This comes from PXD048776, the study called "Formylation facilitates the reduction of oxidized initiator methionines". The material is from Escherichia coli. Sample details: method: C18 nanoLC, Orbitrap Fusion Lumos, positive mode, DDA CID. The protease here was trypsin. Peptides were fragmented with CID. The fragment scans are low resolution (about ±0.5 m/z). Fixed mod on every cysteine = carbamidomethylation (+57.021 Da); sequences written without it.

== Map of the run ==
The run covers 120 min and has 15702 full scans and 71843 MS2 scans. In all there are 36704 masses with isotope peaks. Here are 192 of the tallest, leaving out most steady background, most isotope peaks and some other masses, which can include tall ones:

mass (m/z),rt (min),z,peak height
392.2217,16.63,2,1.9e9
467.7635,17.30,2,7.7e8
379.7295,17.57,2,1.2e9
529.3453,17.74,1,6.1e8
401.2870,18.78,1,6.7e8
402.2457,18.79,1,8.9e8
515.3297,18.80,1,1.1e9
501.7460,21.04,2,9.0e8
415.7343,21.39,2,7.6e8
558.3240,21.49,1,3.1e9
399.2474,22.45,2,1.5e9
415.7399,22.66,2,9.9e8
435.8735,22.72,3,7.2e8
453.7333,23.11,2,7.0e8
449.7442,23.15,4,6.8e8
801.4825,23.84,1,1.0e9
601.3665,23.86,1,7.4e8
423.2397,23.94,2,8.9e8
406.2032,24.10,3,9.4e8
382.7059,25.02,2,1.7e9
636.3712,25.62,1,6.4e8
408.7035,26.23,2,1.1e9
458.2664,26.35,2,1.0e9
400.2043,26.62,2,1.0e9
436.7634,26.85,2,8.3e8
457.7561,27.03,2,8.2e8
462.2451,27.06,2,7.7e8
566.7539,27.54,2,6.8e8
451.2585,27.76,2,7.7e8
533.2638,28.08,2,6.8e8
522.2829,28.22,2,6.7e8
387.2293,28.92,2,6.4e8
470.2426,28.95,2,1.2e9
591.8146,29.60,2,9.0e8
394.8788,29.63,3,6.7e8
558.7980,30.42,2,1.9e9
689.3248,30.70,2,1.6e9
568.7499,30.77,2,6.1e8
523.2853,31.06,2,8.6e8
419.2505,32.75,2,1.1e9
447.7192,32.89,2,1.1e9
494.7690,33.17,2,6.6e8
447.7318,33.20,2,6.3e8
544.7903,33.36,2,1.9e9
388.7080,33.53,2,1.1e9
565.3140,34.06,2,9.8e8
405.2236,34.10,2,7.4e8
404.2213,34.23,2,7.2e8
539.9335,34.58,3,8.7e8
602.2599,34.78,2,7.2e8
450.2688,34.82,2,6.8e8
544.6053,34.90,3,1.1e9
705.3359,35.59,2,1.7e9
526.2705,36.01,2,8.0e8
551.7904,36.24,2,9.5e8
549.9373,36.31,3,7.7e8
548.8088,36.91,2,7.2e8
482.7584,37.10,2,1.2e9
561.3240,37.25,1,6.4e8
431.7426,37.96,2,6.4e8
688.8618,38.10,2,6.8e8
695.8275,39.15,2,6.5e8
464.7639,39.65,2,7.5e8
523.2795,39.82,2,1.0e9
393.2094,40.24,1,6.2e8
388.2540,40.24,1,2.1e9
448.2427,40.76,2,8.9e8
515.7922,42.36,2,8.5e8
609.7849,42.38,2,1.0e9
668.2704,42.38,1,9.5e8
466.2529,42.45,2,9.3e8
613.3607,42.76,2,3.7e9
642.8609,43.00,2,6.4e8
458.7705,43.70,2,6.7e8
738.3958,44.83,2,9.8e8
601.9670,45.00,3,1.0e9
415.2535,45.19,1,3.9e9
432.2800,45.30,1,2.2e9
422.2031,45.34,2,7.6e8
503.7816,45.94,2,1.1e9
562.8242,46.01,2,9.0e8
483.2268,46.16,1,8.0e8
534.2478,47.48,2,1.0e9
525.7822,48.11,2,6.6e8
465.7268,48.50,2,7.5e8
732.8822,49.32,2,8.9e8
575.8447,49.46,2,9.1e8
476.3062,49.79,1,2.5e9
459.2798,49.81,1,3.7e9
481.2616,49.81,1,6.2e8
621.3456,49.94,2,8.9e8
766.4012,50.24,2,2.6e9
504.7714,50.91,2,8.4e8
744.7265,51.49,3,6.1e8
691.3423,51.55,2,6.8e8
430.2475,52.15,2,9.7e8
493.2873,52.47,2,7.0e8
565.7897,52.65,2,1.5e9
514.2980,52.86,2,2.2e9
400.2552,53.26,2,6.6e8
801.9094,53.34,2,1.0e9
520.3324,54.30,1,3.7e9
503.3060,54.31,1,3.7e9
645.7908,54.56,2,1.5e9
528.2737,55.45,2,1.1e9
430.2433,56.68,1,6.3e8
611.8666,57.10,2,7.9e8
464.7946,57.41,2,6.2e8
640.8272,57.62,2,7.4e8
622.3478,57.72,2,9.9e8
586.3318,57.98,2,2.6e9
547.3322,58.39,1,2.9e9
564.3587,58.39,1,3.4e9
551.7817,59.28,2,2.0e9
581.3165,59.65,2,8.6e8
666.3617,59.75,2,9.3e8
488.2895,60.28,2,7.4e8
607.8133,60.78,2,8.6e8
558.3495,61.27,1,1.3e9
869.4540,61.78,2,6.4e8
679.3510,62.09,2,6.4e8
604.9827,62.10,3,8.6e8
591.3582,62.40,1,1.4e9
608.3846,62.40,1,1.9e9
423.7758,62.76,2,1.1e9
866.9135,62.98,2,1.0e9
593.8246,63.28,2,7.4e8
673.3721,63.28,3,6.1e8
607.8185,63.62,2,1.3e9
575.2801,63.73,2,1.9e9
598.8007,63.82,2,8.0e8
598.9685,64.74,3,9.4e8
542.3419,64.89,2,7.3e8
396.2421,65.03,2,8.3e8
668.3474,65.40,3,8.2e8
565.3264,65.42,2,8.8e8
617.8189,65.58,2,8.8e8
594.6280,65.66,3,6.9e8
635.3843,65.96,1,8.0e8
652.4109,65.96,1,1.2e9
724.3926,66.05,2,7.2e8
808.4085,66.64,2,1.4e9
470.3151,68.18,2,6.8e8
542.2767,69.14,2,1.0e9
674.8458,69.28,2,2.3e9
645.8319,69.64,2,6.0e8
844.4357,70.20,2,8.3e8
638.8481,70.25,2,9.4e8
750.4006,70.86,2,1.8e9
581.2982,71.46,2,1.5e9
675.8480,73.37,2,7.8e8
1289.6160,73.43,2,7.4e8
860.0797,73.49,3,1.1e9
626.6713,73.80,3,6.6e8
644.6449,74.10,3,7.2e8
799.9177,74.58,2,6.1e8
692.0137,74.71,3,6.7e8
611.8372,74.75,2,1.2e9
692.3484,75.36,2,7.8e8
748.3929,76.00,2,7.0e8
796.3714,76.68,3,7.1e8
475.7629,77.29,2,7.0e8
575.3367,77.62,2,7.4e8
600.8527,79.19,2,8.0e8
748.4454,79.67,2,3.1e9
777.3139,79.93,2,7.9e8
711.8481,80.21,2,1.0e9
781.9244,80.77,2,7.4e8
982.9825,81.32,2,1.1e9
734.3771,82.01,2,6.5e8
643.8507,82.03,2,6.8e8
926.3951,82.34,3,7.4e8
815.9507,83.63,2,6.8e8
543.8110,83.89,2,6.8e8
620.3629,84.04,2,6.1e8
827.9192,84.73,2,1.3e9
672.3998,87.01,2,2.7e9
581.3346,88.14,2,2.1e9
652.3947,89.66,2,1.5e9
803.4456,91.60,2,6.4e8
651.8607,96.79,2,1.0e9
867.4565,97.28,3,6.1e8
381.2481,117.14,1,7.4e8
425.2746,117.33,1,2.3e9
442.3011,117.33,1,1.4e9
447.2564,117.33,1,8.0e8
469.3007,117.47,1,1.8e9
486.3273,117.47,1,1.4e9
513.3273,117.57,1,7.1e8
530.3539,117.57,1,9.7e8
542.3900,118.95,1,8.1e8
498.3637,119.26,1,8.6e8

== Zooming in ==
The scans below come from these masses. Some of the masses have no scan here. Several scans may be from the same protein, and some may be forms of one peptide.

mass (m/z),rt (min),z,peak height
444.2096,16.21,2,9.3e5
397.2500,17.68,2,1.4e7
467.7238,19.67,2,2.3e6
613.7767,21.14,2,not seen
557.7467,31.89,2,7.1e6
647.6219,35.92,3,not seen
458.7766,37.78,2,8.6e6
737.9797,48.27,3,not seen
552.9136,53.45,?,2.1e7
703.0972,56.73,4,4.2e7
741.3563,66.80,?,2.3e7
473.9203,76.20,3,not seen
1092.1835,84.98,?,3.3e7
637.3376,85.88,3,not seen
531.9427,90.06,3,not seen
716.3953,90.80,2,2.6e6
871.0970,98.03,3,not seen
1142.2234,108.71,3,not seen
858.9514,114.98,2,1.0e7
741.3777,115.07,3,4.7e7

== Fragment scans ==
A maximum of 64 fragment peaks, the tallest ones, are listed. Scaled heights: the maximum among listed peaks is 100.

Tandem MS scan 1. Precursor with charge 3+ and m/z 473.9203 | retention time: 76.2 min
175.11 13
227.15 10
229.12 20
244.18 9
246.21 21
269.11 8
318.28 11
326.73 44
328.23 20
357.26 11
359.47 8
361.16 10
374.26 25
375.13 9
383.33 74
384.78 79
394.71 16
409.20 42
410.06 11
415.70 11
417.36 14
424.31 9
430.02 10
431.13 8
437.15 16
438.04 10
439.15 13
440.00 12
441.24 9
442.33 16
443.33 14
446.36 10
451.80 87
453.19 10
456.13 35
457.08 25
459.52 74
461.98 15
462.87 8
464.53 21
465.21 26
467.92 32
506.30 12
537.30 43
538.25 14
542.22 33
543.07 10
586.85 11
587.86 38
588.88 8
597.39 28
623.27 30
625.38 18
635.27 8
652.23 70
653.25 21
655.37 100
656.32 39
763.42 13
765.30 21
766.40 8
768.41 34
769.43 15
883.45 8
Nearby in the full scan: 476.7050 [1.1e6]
Interpreted peaks:
175.11 → y1+ +R
246.21 → y2+ +A
409.20 → y3+ +Y
537.30 → y4+ +Q
269.11 → y4++
652.23 → y5+ +D
326.73 → y5++
765.30 → y6+ +L
383.33 → y6++
597.39 → y10++
227.15 → b2+ +LI
542.22 → b5+ +DEA
655.37 → b6+ +L
328.23 → b6++
768.41 → b7+ +L
384.78 → b7++
883.45 → b8+ +D
442.33 → b8++
506.30 → b9++ +Q
587.86 → b10++ +Y
623.27 → b11++ +A
229.12 → y2-NH3+
635.27 → y5-NH3+
453.19 → b4-H2O+
467.92 → precursor-H2O+++
410.06 → y3+ isotope
538.25 → y4+ isotope
543.07 → b5+ isotope
653.25 → y5+ isotope
656.32 → b6+ isotope
766.40 → y6+ isotope
769.43 → b7+ isotope
Assignment: LIDEALLDQYAR
Estimated probability: 99%
Other candidates: -
Protein: Periplasmic chaperone PpiD (ppiD, P0ADY1)

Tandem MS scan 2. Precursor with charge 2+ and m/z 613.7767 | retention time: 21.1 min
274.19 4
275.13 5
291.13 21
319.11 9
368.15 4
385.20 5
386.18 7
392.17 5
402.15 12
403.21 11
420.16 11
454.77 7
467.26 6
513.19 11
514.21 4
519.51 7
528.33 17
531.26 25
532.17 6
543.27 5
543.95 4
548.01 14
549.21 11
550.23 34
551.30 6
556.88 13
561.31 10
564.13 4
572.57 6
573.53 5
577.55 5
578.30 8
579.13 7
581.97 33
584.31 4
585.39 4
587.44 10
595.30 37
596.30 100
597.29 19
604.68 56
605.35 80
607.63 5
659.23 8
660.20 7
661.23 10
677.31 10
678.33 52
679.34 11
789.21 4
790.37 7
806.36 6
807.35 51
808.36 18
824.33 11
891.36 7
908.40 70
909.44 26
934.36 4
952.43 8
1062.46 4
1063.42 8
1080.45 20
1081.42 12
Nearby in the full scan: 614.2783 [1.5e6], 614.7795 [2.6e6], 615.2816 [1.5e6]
Interpreted peaks:
275.13 → y2+ +QK
403.21 → y3+ +Q
550.23 → y4+ +M[Oxidation]
678.33 → y5+ +Q
807.35 → y6+ +E
908.40 → y7+ +T
454.77 → y7++
528.33 → y8++ +F
556.88 → y9++ +G
585.39 → y10++ +G
319.11 → b4+
420.16 → b5+ +T
677.31 → b7+ +EQ
824.33 → b8+ +M[Oxidation]
952.43 → b9+ +Q
1080.45 → b10+ +Q
385.20 → y3-H2O+
386.18 → y3-NH3+
661.23 → y5-NH3+
790.37 → y6-NH3+
891.36 → y7-NH3+
402.15 → b5-H2O+
531.26 → b6-H2O+
659.23 → b7-H2O+
806.36 → b8-H2O+
934.36 → b9-H2O+
1062.46 → b10-H2O+
1063.42 → b10-NH3+
291.13 → a4+
392.17 → a5+
604.68 → precursor-H2O++
551.30 → y4+ isotope
679.34 → y5+ isotope
808.36 → y6+ isotope
909.44 → y7+ isotope
1081.42 → b10+ isotope
Assignment: GGGFTEQM[Oxidation]QQK
Estimated probability: 99%
Other candidates: -
Protein: Peptidyl-prolyl cis-trans isomerase A (ppiA, P0AFL5)

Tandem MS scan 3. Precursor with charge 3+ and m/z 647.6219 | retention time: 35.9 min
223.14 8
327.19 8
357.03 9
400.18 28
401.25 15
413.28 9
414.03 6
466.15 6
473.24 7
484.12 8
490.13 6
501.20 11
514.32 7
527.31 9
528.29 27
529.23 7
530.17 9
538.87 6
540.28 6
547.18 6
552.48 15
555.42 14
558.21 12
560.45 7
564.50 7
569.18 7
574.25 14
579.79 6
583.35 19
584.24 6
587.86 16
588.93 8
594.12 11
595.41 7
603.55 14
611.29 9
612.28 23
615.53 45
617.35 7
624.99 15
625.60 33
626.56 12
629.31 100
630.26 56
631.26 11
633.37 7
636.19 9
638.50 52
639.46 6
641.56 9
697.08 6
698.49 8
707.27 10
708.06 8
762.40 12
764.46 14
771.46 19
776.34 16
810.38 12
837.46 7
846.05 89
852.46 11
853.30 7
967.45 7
Interpreted peaks:
400.18 → y3+ +PQR
528.29 → y4+ +Q
629.31 → y5+ +T
776.34 → y6+ +F
764.46 → y12++
846.05 → y13++ +Y
583.35 → b9++
771.46 → b12++ +FTQ
611.29 → y5-H2O+
612.28 → y5-NH3+
762.40 → b12-H2O++
223.14 → a2+
501.20 → a4+ or y8-H2O++
574.25 → y9++ or b9-H2O++
707.27 → b11++ or y11++
Assignment: SYYDQHQDQFTQPQR
Estimated probability: 99%
Other candidates: -
Protein: Periplasmic chaperone PpiD (ppiD, P0ADY1)

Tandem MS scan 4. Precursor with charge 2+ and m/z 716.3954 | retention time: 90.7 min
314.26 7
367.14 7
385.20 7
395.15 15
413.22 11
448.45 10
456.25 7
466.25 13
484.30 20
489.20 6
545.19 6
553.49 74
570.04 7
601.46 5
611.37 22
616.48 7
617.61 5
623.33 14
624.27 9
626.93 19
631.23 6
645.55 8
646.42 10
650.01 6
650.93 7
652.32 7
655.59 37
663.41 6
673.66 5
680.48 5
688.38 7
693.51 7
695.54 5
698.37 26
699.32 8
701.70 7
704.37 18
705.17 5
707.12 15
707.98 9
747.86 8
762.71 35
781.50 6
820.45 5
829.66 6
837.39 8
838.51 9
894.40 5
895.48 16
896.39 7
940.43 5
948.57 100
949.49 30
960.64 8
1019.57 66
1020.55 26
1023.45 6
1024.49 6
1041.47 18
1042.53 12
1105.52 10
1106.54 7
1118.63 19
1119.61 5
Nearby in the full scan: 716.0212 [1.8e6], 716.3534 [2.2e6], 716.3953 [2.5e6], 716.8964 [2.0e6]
Interpreted peaks:
623.33 → y5+
948.57 → y8+ +PLD
1019.57 → y9+ +A
1118.63 → y10+ +V
616.48 → y11++ +L
314.26 → b3+ +EAL
413.22 → b4+ +V
484.30 → b5+ +A
395.15 → b4-H2O+
466.25 → b5-H2O+
385.20 → a4+
456.25 → a5+
781.50 → a8+
949.49 → y8+ isotope
1020.55 → y9+ isotope
1119.61 → y10+ isotope
Assignment: EALVAPLDFTSLR
Estimated probability: 99%
Other candidates: -
Protein: Probable diguanylate cyclase DgcQ (dgcQ, Q8XB92)

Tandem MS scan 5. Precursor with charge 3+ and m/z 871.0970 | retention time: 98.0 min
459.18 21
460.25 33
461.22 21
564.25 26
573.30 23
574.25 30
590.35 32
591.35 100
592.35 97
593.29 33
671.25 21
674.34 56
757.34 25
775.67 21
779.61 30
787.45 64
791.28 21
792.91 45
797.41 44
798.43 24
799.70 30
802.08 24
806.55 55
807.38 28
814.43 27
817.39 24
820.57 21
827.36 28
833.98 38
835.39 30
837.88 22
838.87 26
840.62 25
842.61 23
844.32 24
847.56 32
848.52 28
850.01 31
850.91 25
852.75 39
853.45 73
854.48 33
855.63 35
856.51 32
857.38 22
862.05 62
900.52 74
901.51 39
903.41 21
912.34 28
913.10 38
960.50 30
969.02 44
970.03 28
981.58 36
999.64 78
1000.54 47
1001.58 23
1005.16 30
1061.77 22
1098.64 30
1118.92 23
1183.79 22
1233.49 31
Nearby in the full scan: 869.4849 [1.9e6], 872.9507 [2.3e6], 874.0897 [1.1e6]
Interpreted peaks:
674.34 → y6+
787.45 → y7+ +L
900.52 → y8+ +L
999.64 → y9+ +V
1098.64 → y10+ +V
591.35 → b5+
671.25 → b12++
806.55 → b15++ +GNV
912.34 → b17++ +VL
969.02 → b18++ +L
573.30 → b5-H2O+
574.25 → b5-NH3+
903.41 → b17-H2O++
901.51 → y8+ isotope
1000.54 → y9+ isotope
Assignment: DKPSYGMATDM[Oxidation]QGNVVLLALDEVK at M+1
Estimated probability: 60%
Other candidates: DKPSYGM[Oxidation]ATDMQGNVVLLALDEVK at M+1, 30%; DKPSYGMATDM[Oxidation]QGN[Deamidated]VVLLALDEVK, 10%
Protein: Periplasmic chaperone PpiD (ppiD, P0ADY1)

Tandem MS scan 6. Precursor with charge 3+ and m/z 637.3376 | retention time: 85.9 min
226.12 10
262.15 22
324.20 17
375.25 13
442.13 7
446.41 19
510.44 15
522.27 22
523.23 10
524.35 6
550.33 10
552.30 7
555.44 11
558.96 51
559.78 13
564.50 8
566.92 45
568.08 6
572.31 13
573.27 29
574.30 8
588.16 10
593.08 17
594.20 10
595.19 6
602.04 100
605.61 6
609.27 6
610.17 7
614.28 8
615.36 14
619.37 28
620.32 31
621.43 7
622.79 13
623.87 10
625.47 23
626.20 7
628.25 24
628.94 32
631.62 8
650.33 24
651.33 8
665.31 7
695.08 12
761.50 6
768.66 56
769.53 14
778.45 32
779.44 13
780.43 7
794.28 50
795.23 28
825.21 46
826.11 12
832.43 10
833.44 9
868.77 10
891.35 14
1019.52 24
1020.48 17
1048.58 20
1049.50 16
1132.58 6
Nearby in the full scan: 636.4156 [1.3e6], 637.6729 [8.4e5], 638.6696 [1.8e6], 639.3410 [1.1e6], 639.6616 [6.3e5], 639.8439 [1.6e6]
Interpreted peaks:
262.15 → y2+ +SR
375.25 → y3+ +I
522.27 → y4+ +F
650.33 → y5+ +Q
778.45 → y6+ +Q
558.96 → y9++ +PQL
324.20 → b3+ +PIL
550.33 → b5+ +PE
665.31 → b6+ +D
1132.58 → b10+
566.92 → b10++
695.08 → b12++ +QQ
768.66 → b13++ +F
825.21 → b14++ +I
868.77 → b15++ +S
761.50 → y6-NH3+
614.28 → y10-H2O++
446.41 → b8++ or y7++
510.44 → y8++ or b9++
794.28 → b7+ or y13++
891.35 → b8+ or y7+
1019.52 → y8+ or b9+
631.62 → precursor-H2O+++
523.23 → y4+ isotope
651.33 → y5+ isotope
779.44 → y6+ isotope
Assignment: PILPEDEPQLQQFISR
Estimated probability: 99%
Other candidates: -
Protein: Peptidyl-lysine N-acetyltransferase PatZ (patZ, P76594)

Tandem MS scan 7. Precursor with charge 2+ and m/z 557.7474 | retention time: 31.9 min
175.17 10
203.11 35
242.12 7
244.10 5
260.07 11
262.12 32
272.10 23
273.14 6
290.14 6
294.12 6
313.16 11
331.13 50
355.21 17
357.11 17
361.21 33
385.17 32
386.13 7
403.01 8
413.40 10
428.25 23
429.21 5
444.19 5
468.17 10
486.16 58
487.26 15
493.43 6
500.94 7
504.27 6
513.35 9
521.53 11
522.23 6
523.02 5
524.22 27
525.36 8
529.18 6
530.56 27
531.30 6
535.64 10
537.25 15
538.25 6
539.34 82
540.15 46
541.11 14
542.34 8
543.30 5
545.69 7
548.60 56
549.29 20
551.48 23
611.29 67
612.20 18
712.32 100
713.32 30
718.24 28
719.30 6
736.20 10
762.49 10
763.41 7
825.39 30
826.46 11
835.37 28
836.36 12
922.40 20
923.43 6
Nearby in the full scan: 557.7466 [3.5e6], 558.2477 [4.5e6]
Interpreted peaks:
175.17 → y1+ +R
361.21 → y3+ +VS
524.22 → y4+ +M[Dioxidation]
611.29 → y5+ +S
712.32 → y6+ +T
825.39 → y7+ +I
413.40 → y7++
493.43 → y8++ +C
290.14 → b2+ +EC
403.01 → b3+ +I
504.27 → b4+ +T
244.10 → y2-H2O+
272.10 → b2-H2O+
385.17 → b3-H2O+
486.16 → b4-H2O+
736.20 → b6-H2O+
835.37 → b7-H2O+
922.40 → b8-H2O+
262.12 → y2+ or a2+
548.60 → precursor-H2O++
487.26 → b4-H2O+ isotope
525.36 → y4+ isotope
612.20 → y5+ isotope
713.32 → y6+ isotope
826.46 → y7+ isotope
836.36 → b7-H2O+ isotope
923.43 → b8-H2O+ isotope
Assignment: ECITSM[Dioxidation]VSR
Estimated probability: 90%
Other candidates: -
Protein: Protein-export protein SecB (secB, P0AG88)

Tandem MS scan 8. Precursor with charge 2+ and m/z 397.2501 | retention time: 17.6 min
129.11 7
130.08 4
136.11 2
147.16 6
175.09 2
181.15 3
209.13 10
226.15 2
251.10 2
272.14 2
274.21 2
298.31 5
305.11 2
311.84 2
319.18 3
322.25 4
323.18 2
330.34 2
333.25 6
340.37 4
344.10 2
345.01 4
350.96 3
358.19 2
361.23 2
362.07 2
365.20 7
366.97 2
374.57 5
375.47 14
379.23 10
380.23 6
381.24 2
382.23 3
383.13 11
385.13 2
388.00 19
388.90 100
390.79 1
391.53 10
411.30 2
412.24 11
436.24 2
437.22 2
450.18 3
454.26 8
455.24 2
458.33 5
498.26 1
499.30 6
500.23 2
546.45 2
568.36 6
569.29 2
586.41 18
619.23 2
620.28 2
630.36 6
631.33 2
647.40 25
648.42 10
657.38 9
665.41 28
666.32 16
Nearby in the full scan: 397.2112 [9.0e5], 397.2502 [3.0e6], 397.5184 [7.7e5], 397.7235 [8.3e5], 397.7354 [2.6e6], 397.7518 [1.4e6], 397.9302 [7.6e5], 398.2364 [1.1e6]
Interpreted peaks:
147.16 → y1+ +K
454.26 → y4+ +PPI
568.36 → y5+ +N
665.41 → y6+ +P
333.25 → y6++
437.22 → b4+
647.40 → b6+ +PI
129.11 → y1-H2O+
209.13 → b2-NH3+
322.25 → b3-H2O+
630.36 → b6-NH3+
455.24 → y4+ isotope
569.29 → y5+ isotope
631.33 → b6-NH3+ isotope
666.32 → y6+ isotope
Assignment: KPNPPIK
Estimated probability: 95%
Other candidates: -
Protein: Peptidyl-prolyl cis-trans isomerase A (ppiA, P0AFL5)

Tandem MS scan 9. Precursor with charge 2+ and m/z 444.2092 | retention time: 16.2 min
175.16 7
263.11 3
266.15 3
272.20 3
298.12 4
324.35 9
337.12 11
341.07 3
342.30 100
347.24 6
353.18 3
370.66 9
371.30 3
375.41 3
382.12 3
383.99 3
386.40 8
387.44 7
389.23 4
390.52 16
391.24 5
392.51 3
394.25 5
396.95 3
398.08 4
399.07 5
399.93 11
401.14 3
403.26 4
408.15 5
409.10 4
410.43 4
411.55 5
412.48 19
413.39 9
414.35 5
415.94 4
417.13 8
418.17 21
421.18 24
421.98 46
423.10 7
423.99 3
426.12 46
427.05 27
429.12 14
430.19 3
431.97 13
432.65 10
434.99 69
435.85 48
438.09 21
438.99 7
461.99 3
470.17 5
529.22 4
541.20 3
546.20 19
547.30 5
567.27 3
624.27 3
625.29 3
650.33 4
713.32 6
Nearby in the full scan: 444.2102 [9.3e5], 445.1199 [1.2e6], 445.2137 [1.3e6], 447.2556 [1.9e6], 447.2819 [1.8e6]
Interpreted peaks:
175.16 → y1+ +R
347.24 → y3+ +GD
418.17 → y4+ +A
546.20 → y5+ +Q
370.66 → y7++ +GH
470.17 → b4+
541.20 → b5+ +A
713.32 → b7+ +GD
529.22 → y5-NH3+
342.30 → b3+ or y6++
434.99 → precursor-H2O++
547.30 → y5+ isotope
Assignment: FGHQAGDR
Estimated probability: 95%
Other candidates: -
Protein: Probable diguanylate cyclase DgcQ (dgcQ, Q8XB92)

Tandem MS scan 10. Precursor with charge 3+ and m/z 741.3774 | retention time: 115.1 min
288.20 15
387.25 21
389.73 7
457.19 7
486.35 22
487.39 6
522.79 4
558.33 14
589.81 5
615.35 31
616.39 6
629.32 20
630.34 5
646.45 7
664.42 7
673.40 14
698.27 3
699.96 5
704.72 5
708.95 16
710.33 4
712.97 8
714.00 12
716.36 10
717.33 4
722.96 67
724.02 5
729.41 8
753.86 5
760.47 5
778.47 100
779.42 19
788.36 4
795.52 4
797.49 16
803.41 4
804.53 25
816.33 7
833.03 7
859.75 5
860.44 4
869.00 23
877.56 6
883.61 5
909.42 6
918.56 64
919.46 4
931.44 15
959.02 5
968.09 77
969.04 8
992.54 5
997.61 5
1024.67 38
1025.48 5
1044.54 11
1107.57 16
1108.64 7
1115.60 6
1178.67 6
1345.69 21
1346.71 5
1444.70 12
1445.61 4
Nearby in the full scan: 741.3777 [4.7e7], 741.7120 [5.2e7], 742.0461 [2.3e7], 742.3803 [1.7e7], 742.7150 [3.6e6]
Interpreted peaks:
288.20 → y2+ +LR
387.25 → y3+ +V
486.35 → y4+ +V
615.35 → y5+ +E
778.47 → y6+ +Y
389.73 → y6++
877.56 → y7+ +V
992.54 → y8+ +D
1107.57 → y9+ +D
1178.67 → y10+ +A
589.81 → y10++
646.45 → y11++ +L
710.33 → y12++ +Q
753.86 → y13++ +S
797.49 → y14++ +S
833.03 → y15++ +A
883.61 → y16++ +T
997.61 → y18++ +LD
457.19 → b4+
558.33 → b5+ +T
629.32 → b6+ +A
716.36 → b7+ +S
803.41 → b8+ +S
931.44 → b9+ +Q
1044.54 → b10+ +L
522.79 → b10++
1115.60 → b11+ +A
1345.69 → b13+ +DD
673.40 → b13++
1444.70 → b14+ +V
722.96 → b14++
804.53 → b15++ +Y
869.00 → b16++ +E
918.56 → b17++ +V
968.09 → b18++ +V
1024.67 → b19++ +L
760.47 → y6-H2O+
698.27 → b7-H2O+
664.42 → b13-H2O++
714.00 → b14-H2O++
795.52 → b15-H2O++
909.42 → b17-H2O++
959.02 → b18-H2O++
487.39 → y4+ isotope
616.39 → y5+ isotope
630.34 → b6+ isotope
717.33 → b7+ isotope
779.42 → y6+ isotope
1108.64 → y9+ isotope
1346.71 → b13+ isotope
1445.61 → b14+ isotope
Assignment: LDLDTASSQLADDVYEVVLR
Estimated probability: 99%
Other candidates: -
Protein: Protein-export protein SecB (secB, P0AG88)

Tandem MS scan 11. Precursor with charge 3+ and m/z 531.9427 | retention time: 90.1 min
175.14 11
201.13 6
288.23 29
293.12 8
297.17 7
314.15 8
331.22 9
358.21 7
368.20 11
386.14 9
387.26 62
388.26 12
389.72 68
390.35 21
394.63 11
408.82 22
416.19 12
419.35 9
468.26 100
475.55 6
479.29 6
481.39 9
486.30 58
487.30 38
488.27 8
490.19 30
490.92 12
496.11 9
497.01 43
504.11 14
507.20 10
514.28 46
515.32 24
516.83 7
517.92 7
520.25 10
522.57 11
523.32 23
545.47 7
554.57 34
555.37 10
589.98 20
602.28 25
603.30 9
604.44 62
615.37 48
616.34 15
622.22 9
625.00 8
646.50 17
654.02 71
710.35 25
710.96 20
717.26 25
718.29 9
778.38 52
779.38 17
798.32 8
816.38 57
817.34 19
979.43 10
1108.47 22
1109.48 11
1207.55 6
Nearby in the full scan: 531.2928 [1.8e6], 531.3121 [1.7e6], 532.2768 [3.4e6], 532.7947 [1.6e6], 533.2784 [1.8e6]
Compared with scan 10, this peptide measures about 628.30 Da lighter. Shared peaks include that scan's y2+, y3+, y4+, y5+, y6+, y6++, y10++ and y11++. Shifted by that mass, divided by the ion's charge: scan 10's b10+ to 416.19 (b4+ here), b13+ to 717.26 (b7+ here), b14+ to 816.38 (b8+ here), b14++ to 408.82 (b8++ here), b15++ to 490.19 (b9++ here).
Interpreted peaks:
175.14 → y1+ +R
288.23 → y2+ +L
387.26 → y3+ +V
486.30 → y4+ +V
615.37 → y5+ +E
778.38 → y6+ +Y
389.72 → y6++
497.01 → y8++ +DV
589.98 → y10++ +AD
646.50 → y11++ +L
416.19 → b4+
602.28 → b6+ +AD
717.26 → b7+ +D
816.38 → b8+ +V
408.82 → b8++
979.43 → b9+ +Y
490.19 → b9++
1108.47 → b10+ +E
1207.55 → b11+ +V
604.44 → b11++
654.02 → b12++ +V
468.26 → y4-H2O+
545.47 → y9-H2O++
798.32 → b8-H2O+
481.39 → b9-H2O++
554.57 → y9++ or b10++
710.35 → y12++ or b13++
388.26 → y3+ isotope
603.30 → b6+ isotope
616.34 → y5+ isotope
718.29 → b7+ isotope
779.38 → y6+ isotope
817.34 → b8+ isotope
1109.48 → b10+ isotope
Assignment: SSQLADDVYEVVLR
Estimated probability: 99%
Other candidates: -
Protein: Protein-export protein SecB (secB, P0AG88)

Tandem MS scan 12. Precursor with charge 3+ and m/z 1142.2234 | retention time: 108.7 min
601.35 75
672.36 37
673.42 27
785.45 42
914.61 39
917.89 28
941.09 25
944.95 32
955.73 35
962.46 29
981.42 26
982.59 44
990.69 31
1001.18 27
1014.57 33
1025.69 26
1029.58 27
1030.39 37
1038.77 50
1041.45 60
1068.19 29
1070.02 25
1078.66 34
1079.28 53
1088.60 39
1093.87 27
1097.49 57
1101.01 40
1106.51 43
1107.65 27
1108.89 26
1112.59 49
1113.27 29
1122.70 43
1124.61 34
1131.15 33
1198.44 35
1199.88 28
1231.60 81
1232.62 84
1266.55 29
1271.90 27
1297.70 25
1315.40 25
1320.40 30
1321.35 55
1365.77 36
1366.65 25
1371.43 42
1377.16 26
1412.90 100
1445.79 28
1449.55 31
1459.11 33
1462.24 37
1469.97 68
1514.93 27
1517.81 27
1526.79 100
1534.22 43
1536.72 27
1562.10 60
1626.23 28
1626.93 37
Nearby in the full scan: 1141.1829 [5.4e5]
Interpreted peaks:
601.35 → y5+
672.36 → y6+ +A
785.45 → y7+ +L
914.61 → y8+ +E
1029.58 → y9+ +D
1231.60 → y11+ +SD
1445.79 → y13+ +TL
1030.39 → y19++
1514.93 → y29++
981.42 → b9+
1266.55 → b12+ +GEV
1365.77 → b13+ +V
990.69 → b19++
1041.45 → b20++ +T
1097.49 → b21++ +L
1198.44 → b23++ +SD
1377.16 → b26++ +DEL
1412.90 → b27++ +A
1469.97 → b28++ +N
1562.10 → b30++ +LA
1626.23 → b31++ +Q
1366.65 → b13+ isotope
Assignment: VCHEVGLDAGEVVIGSDIETLSDDELANLAQR
Estimated probability: 99%
Other candidates: -
Protein: Magnesium-transporting ATPase, P-type 1 (mgtA, P0ABB9)

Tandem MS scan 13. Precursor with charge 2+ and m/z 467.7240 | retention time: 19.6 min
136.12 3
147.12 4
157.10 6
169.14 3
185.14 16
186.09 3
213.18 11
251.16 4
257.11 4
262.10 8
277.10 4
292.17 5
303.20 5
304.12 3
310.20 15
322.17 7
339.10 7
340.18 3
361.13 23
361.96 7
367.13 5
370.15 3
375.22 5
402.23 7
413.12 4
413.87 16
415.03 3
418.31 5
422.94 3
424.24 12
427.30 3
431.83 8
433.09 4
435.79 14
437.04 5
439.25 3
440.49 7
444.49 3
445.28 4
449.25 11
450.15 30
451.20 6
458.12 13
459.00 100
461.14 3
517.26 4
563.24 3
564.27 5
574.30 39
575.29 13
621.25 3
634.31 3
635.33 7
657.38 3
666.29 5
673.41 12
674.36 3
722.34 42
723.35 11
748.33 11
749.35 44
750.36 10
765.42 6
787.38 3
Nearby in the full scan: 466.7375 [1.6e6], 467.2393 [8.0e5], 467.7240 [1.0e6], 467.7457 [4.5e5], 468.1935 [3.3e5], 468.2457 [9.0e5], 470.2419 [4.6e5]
Interpreted peaks:
303.20 → y2+ +QR
402.23 → y3+ +V
517.26 → y4+ +D
574.30 → y5+ +G
673.41 → y6+ +V
787.38 → y7+ +N
262.10 → b2+ +M[Oxidation]N
361.13 → b3+ +V
418.31 → b4+ +G
157.10 → y1-H2O+
459.00 → precursor-H2O++
361.96 → b3+ isotope
575.29 → y5+ isotope
674.36 → y6+ isotope
Assignment: M[Oxidation]NVGDVQR
Estimated probability: 99%
Other candidates: -
Protein: Flagellar M-ring protein (fliF, P25798)

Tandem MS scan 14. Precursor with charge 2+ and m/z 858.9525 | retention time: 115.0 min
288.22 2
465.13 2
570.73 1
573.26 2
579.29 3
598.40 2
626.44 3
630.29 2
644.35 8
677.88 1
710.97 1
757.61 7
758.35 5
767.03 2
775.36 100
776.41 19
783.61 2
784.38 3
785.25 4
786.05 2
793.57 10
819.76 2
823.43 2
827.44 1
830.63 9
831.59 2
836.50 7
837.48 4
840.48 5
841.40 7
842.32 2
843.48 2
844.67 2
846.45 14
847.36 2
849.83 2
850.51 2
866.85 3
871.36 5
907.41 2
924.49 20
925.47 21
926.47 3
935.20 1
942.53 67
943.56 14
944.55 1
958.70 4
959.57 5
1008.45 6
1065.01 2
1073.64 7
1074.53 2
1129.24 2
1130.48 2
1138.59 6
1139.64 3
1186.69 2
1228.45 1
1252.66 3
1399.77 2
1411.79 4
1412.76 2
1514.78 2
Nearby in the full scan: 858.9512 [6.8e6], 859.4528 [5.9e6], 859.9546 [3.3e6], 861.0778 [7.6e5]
Interpreted peaks:
579.29 → y5+
775.36 → y7+ +PV
846.45 → y8+ +A
959.57 → y9+ +L
1073.64 → y10+ +N
1411.79 → y13+ +PQL
644.35 → b6+
871.36 → b8+ +NL
942.53 → b9+ +A
1138.59 → b11+ +PV
1252.66 → b12+ +N
1399.77 → b13+ +F
1514.78 → b14+ +D
626.44 → b6-H2O+
924.49 → b9-H2O+
925.47 → b9-NH3+
843.48 → a8+
776.41 → y7+ isotope
847.36 → y8+ isotope
926.47 → b9-NH3+ isotope
943.56 → b9+ isotope
1074.53 → y10+ isotope
1139.64 → b11+ isotope
1412.76 → y13+ isotope
Assignment: GTFPQLNLAPVNFDAL
Estimated probability: 99%
Other candidates: -
Protein: Protein-export protein SecB (secB, P0AG88)

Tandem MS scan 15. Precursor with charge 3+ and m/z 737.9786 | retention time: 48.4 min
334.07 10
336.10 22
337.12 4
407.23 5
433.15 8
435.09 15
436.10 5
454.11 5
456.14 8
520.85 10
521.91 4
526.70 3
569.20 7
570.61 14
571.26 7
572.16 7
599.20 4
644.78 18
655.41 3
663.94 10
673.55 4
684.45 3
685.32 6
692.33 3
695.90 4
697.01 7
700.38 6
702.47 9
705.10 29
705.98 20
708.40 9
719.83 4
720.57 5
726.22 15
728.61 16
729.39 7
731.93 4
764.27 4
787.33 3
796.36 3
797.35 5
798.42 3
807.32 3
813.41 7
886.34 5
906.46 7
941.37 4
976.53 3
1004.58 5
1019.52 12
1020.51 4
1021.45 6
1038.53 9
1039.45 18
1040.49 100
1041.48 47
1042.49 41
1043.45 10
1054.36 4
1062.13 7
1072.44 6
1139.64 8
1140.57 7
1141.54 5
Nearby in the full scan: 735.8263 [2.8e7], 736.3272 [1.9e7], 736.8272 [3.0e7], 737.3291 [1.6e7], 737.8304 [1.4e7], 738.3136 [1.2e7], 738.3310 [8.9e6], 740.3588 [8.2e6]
Interpreted peaks:
599.20 → y5+
886.34 → y8+ +GTE
1072.44 → y10+ +GE
700.38 → y13++ +QQA
764.27 → y14++ +Q
685.32 → b5+
813.41 → b6+ +Q
941.37 → b7+ +Q
570.61 → b9++ +QA
663.94 → b11++ +GE
1004.58 → b17++
1062.13 → b18++ +D
796.36 → b6-NH3+
Assignment: FM[Oxidation]NYLQQQAGEGTEEHQDA
Estimated probability: 90%
Other candidates: -
Protein: Protein-export protein SecB (secB, P0AG88)

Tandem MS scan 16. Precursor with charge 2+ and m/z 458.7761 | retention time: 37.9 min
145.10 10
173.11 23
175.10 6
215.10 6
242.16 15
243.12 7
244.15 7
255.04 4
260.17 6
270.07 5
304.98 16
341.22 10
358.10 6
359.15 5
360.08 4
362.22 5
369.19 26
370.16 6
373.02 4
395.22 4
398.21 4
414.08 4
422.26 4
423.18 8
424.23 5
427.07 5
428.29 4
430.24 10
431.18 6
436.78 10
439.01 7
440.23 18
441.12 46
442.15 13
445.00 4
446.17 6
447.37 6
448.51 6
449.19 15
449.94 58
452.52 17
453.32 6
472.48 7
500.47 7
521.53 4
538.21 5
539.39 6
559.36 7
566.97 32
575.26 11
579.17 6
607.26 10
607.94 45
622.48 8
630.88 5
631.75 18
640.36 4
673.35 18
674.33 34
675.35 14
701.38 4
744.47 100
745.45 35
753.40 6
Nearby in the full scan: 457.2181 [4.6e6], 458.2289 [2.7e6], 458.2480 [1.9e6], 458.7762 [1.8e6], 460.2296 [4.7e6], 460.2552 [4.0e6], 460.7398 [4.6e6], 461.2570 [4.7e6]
Interpreted peaks:
260.17 → y2+ +LK
472.48 → y4+ +LV
559.36 → y5+ +S
673.35 → y6+ +N
744.47 → y7+ +A
173.11 → b2+ +TA
358.10 → b4+ +AN
242.16 → y2-H2O+
640.36 → b7-NH3+
753.40 → b8-NH3+
145.10 → a2+
341.22 → y3-H2O+ or b4-NH3+
449.94 → precursor-H2O++
745.45 → y7+ isotope
Assignment: TAANSLVLK
Estimated probability: 99%
Other candidates: -
Protein: Periplasmic chaperone PpiD (ppiD, P0ADY1)

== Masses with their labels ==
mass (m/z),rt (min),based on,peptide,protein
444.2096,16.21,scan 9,FGHQAGDR,dgcQ
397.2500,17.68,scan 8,KPNPPIK,ppiA
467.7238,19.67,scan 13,M[Oxidation]NVGDVQR,fliF
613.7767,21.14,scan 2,GGGFTEQM[Oxidation]QQK,ppiA
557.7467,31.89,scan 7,ECITSM[Dioxidation]VSR,secB
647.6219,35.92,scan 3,SYYDQHQDQFTQPQR,ppiD
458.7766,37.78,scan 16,TAANSLVLK,ppiD
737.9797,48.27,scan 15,FM[Oxidation]NYLQQQAGEGTEEHQDA,secB
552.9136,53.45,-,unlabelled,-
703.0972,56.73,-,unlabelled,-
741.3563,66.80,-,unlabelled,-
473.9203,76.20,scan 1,LIDEALLDQYAR,ppiD
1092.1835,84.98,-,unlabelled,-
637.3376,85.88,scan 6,PILPEDEPQLQQFISR,patZ
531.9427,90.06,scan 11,SSQLADDVYEVVLR,secB
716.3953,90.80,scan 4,EALVAPLDFTSLR,dgcQ
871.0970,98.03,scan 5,DKPSYGMATDM[Oxidation]QGNVVLLALDEVK at M+1 (modification uncertain),ppiD
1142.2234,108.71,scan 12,VCHEVGLDAGEVVIGSDIETLSDDELANLAQR,mgtA
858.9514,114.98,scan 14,GTFPQLNLAPVNFDAL,secB
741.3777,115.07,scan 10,LDLDTASSQLADDVYEVVLR,secB

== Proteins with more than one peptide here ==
- Scans 1, 3, 5 and 16: 4 peptides of Periplasmic chaperone PpiD (ppiD, P0ADY1). These scans cover residues 7-15, 95-106, 254-268 and 553-576 of its 623 residues.
- Scans 2 and 8: 2 peptides of Peptidyl-prolyl cis-trans isomerase A (ppiA, P0AFL5). These scans cover residues 81-98 of its 190 residues.
- Scans 4 and 9: 2 peptides of Probable diguanylate cyclase DgcQ (dgcQ, Q8XB92). These scans cover residues 87-99 and 447-454 of its 564 residues.
- Scans 7, 10, 11, 14 and 15: 5 peptides of Protein-export protein SecB (secB, P0AG88). These scans cover residues 42-61 and 112-155 of its 155 residues.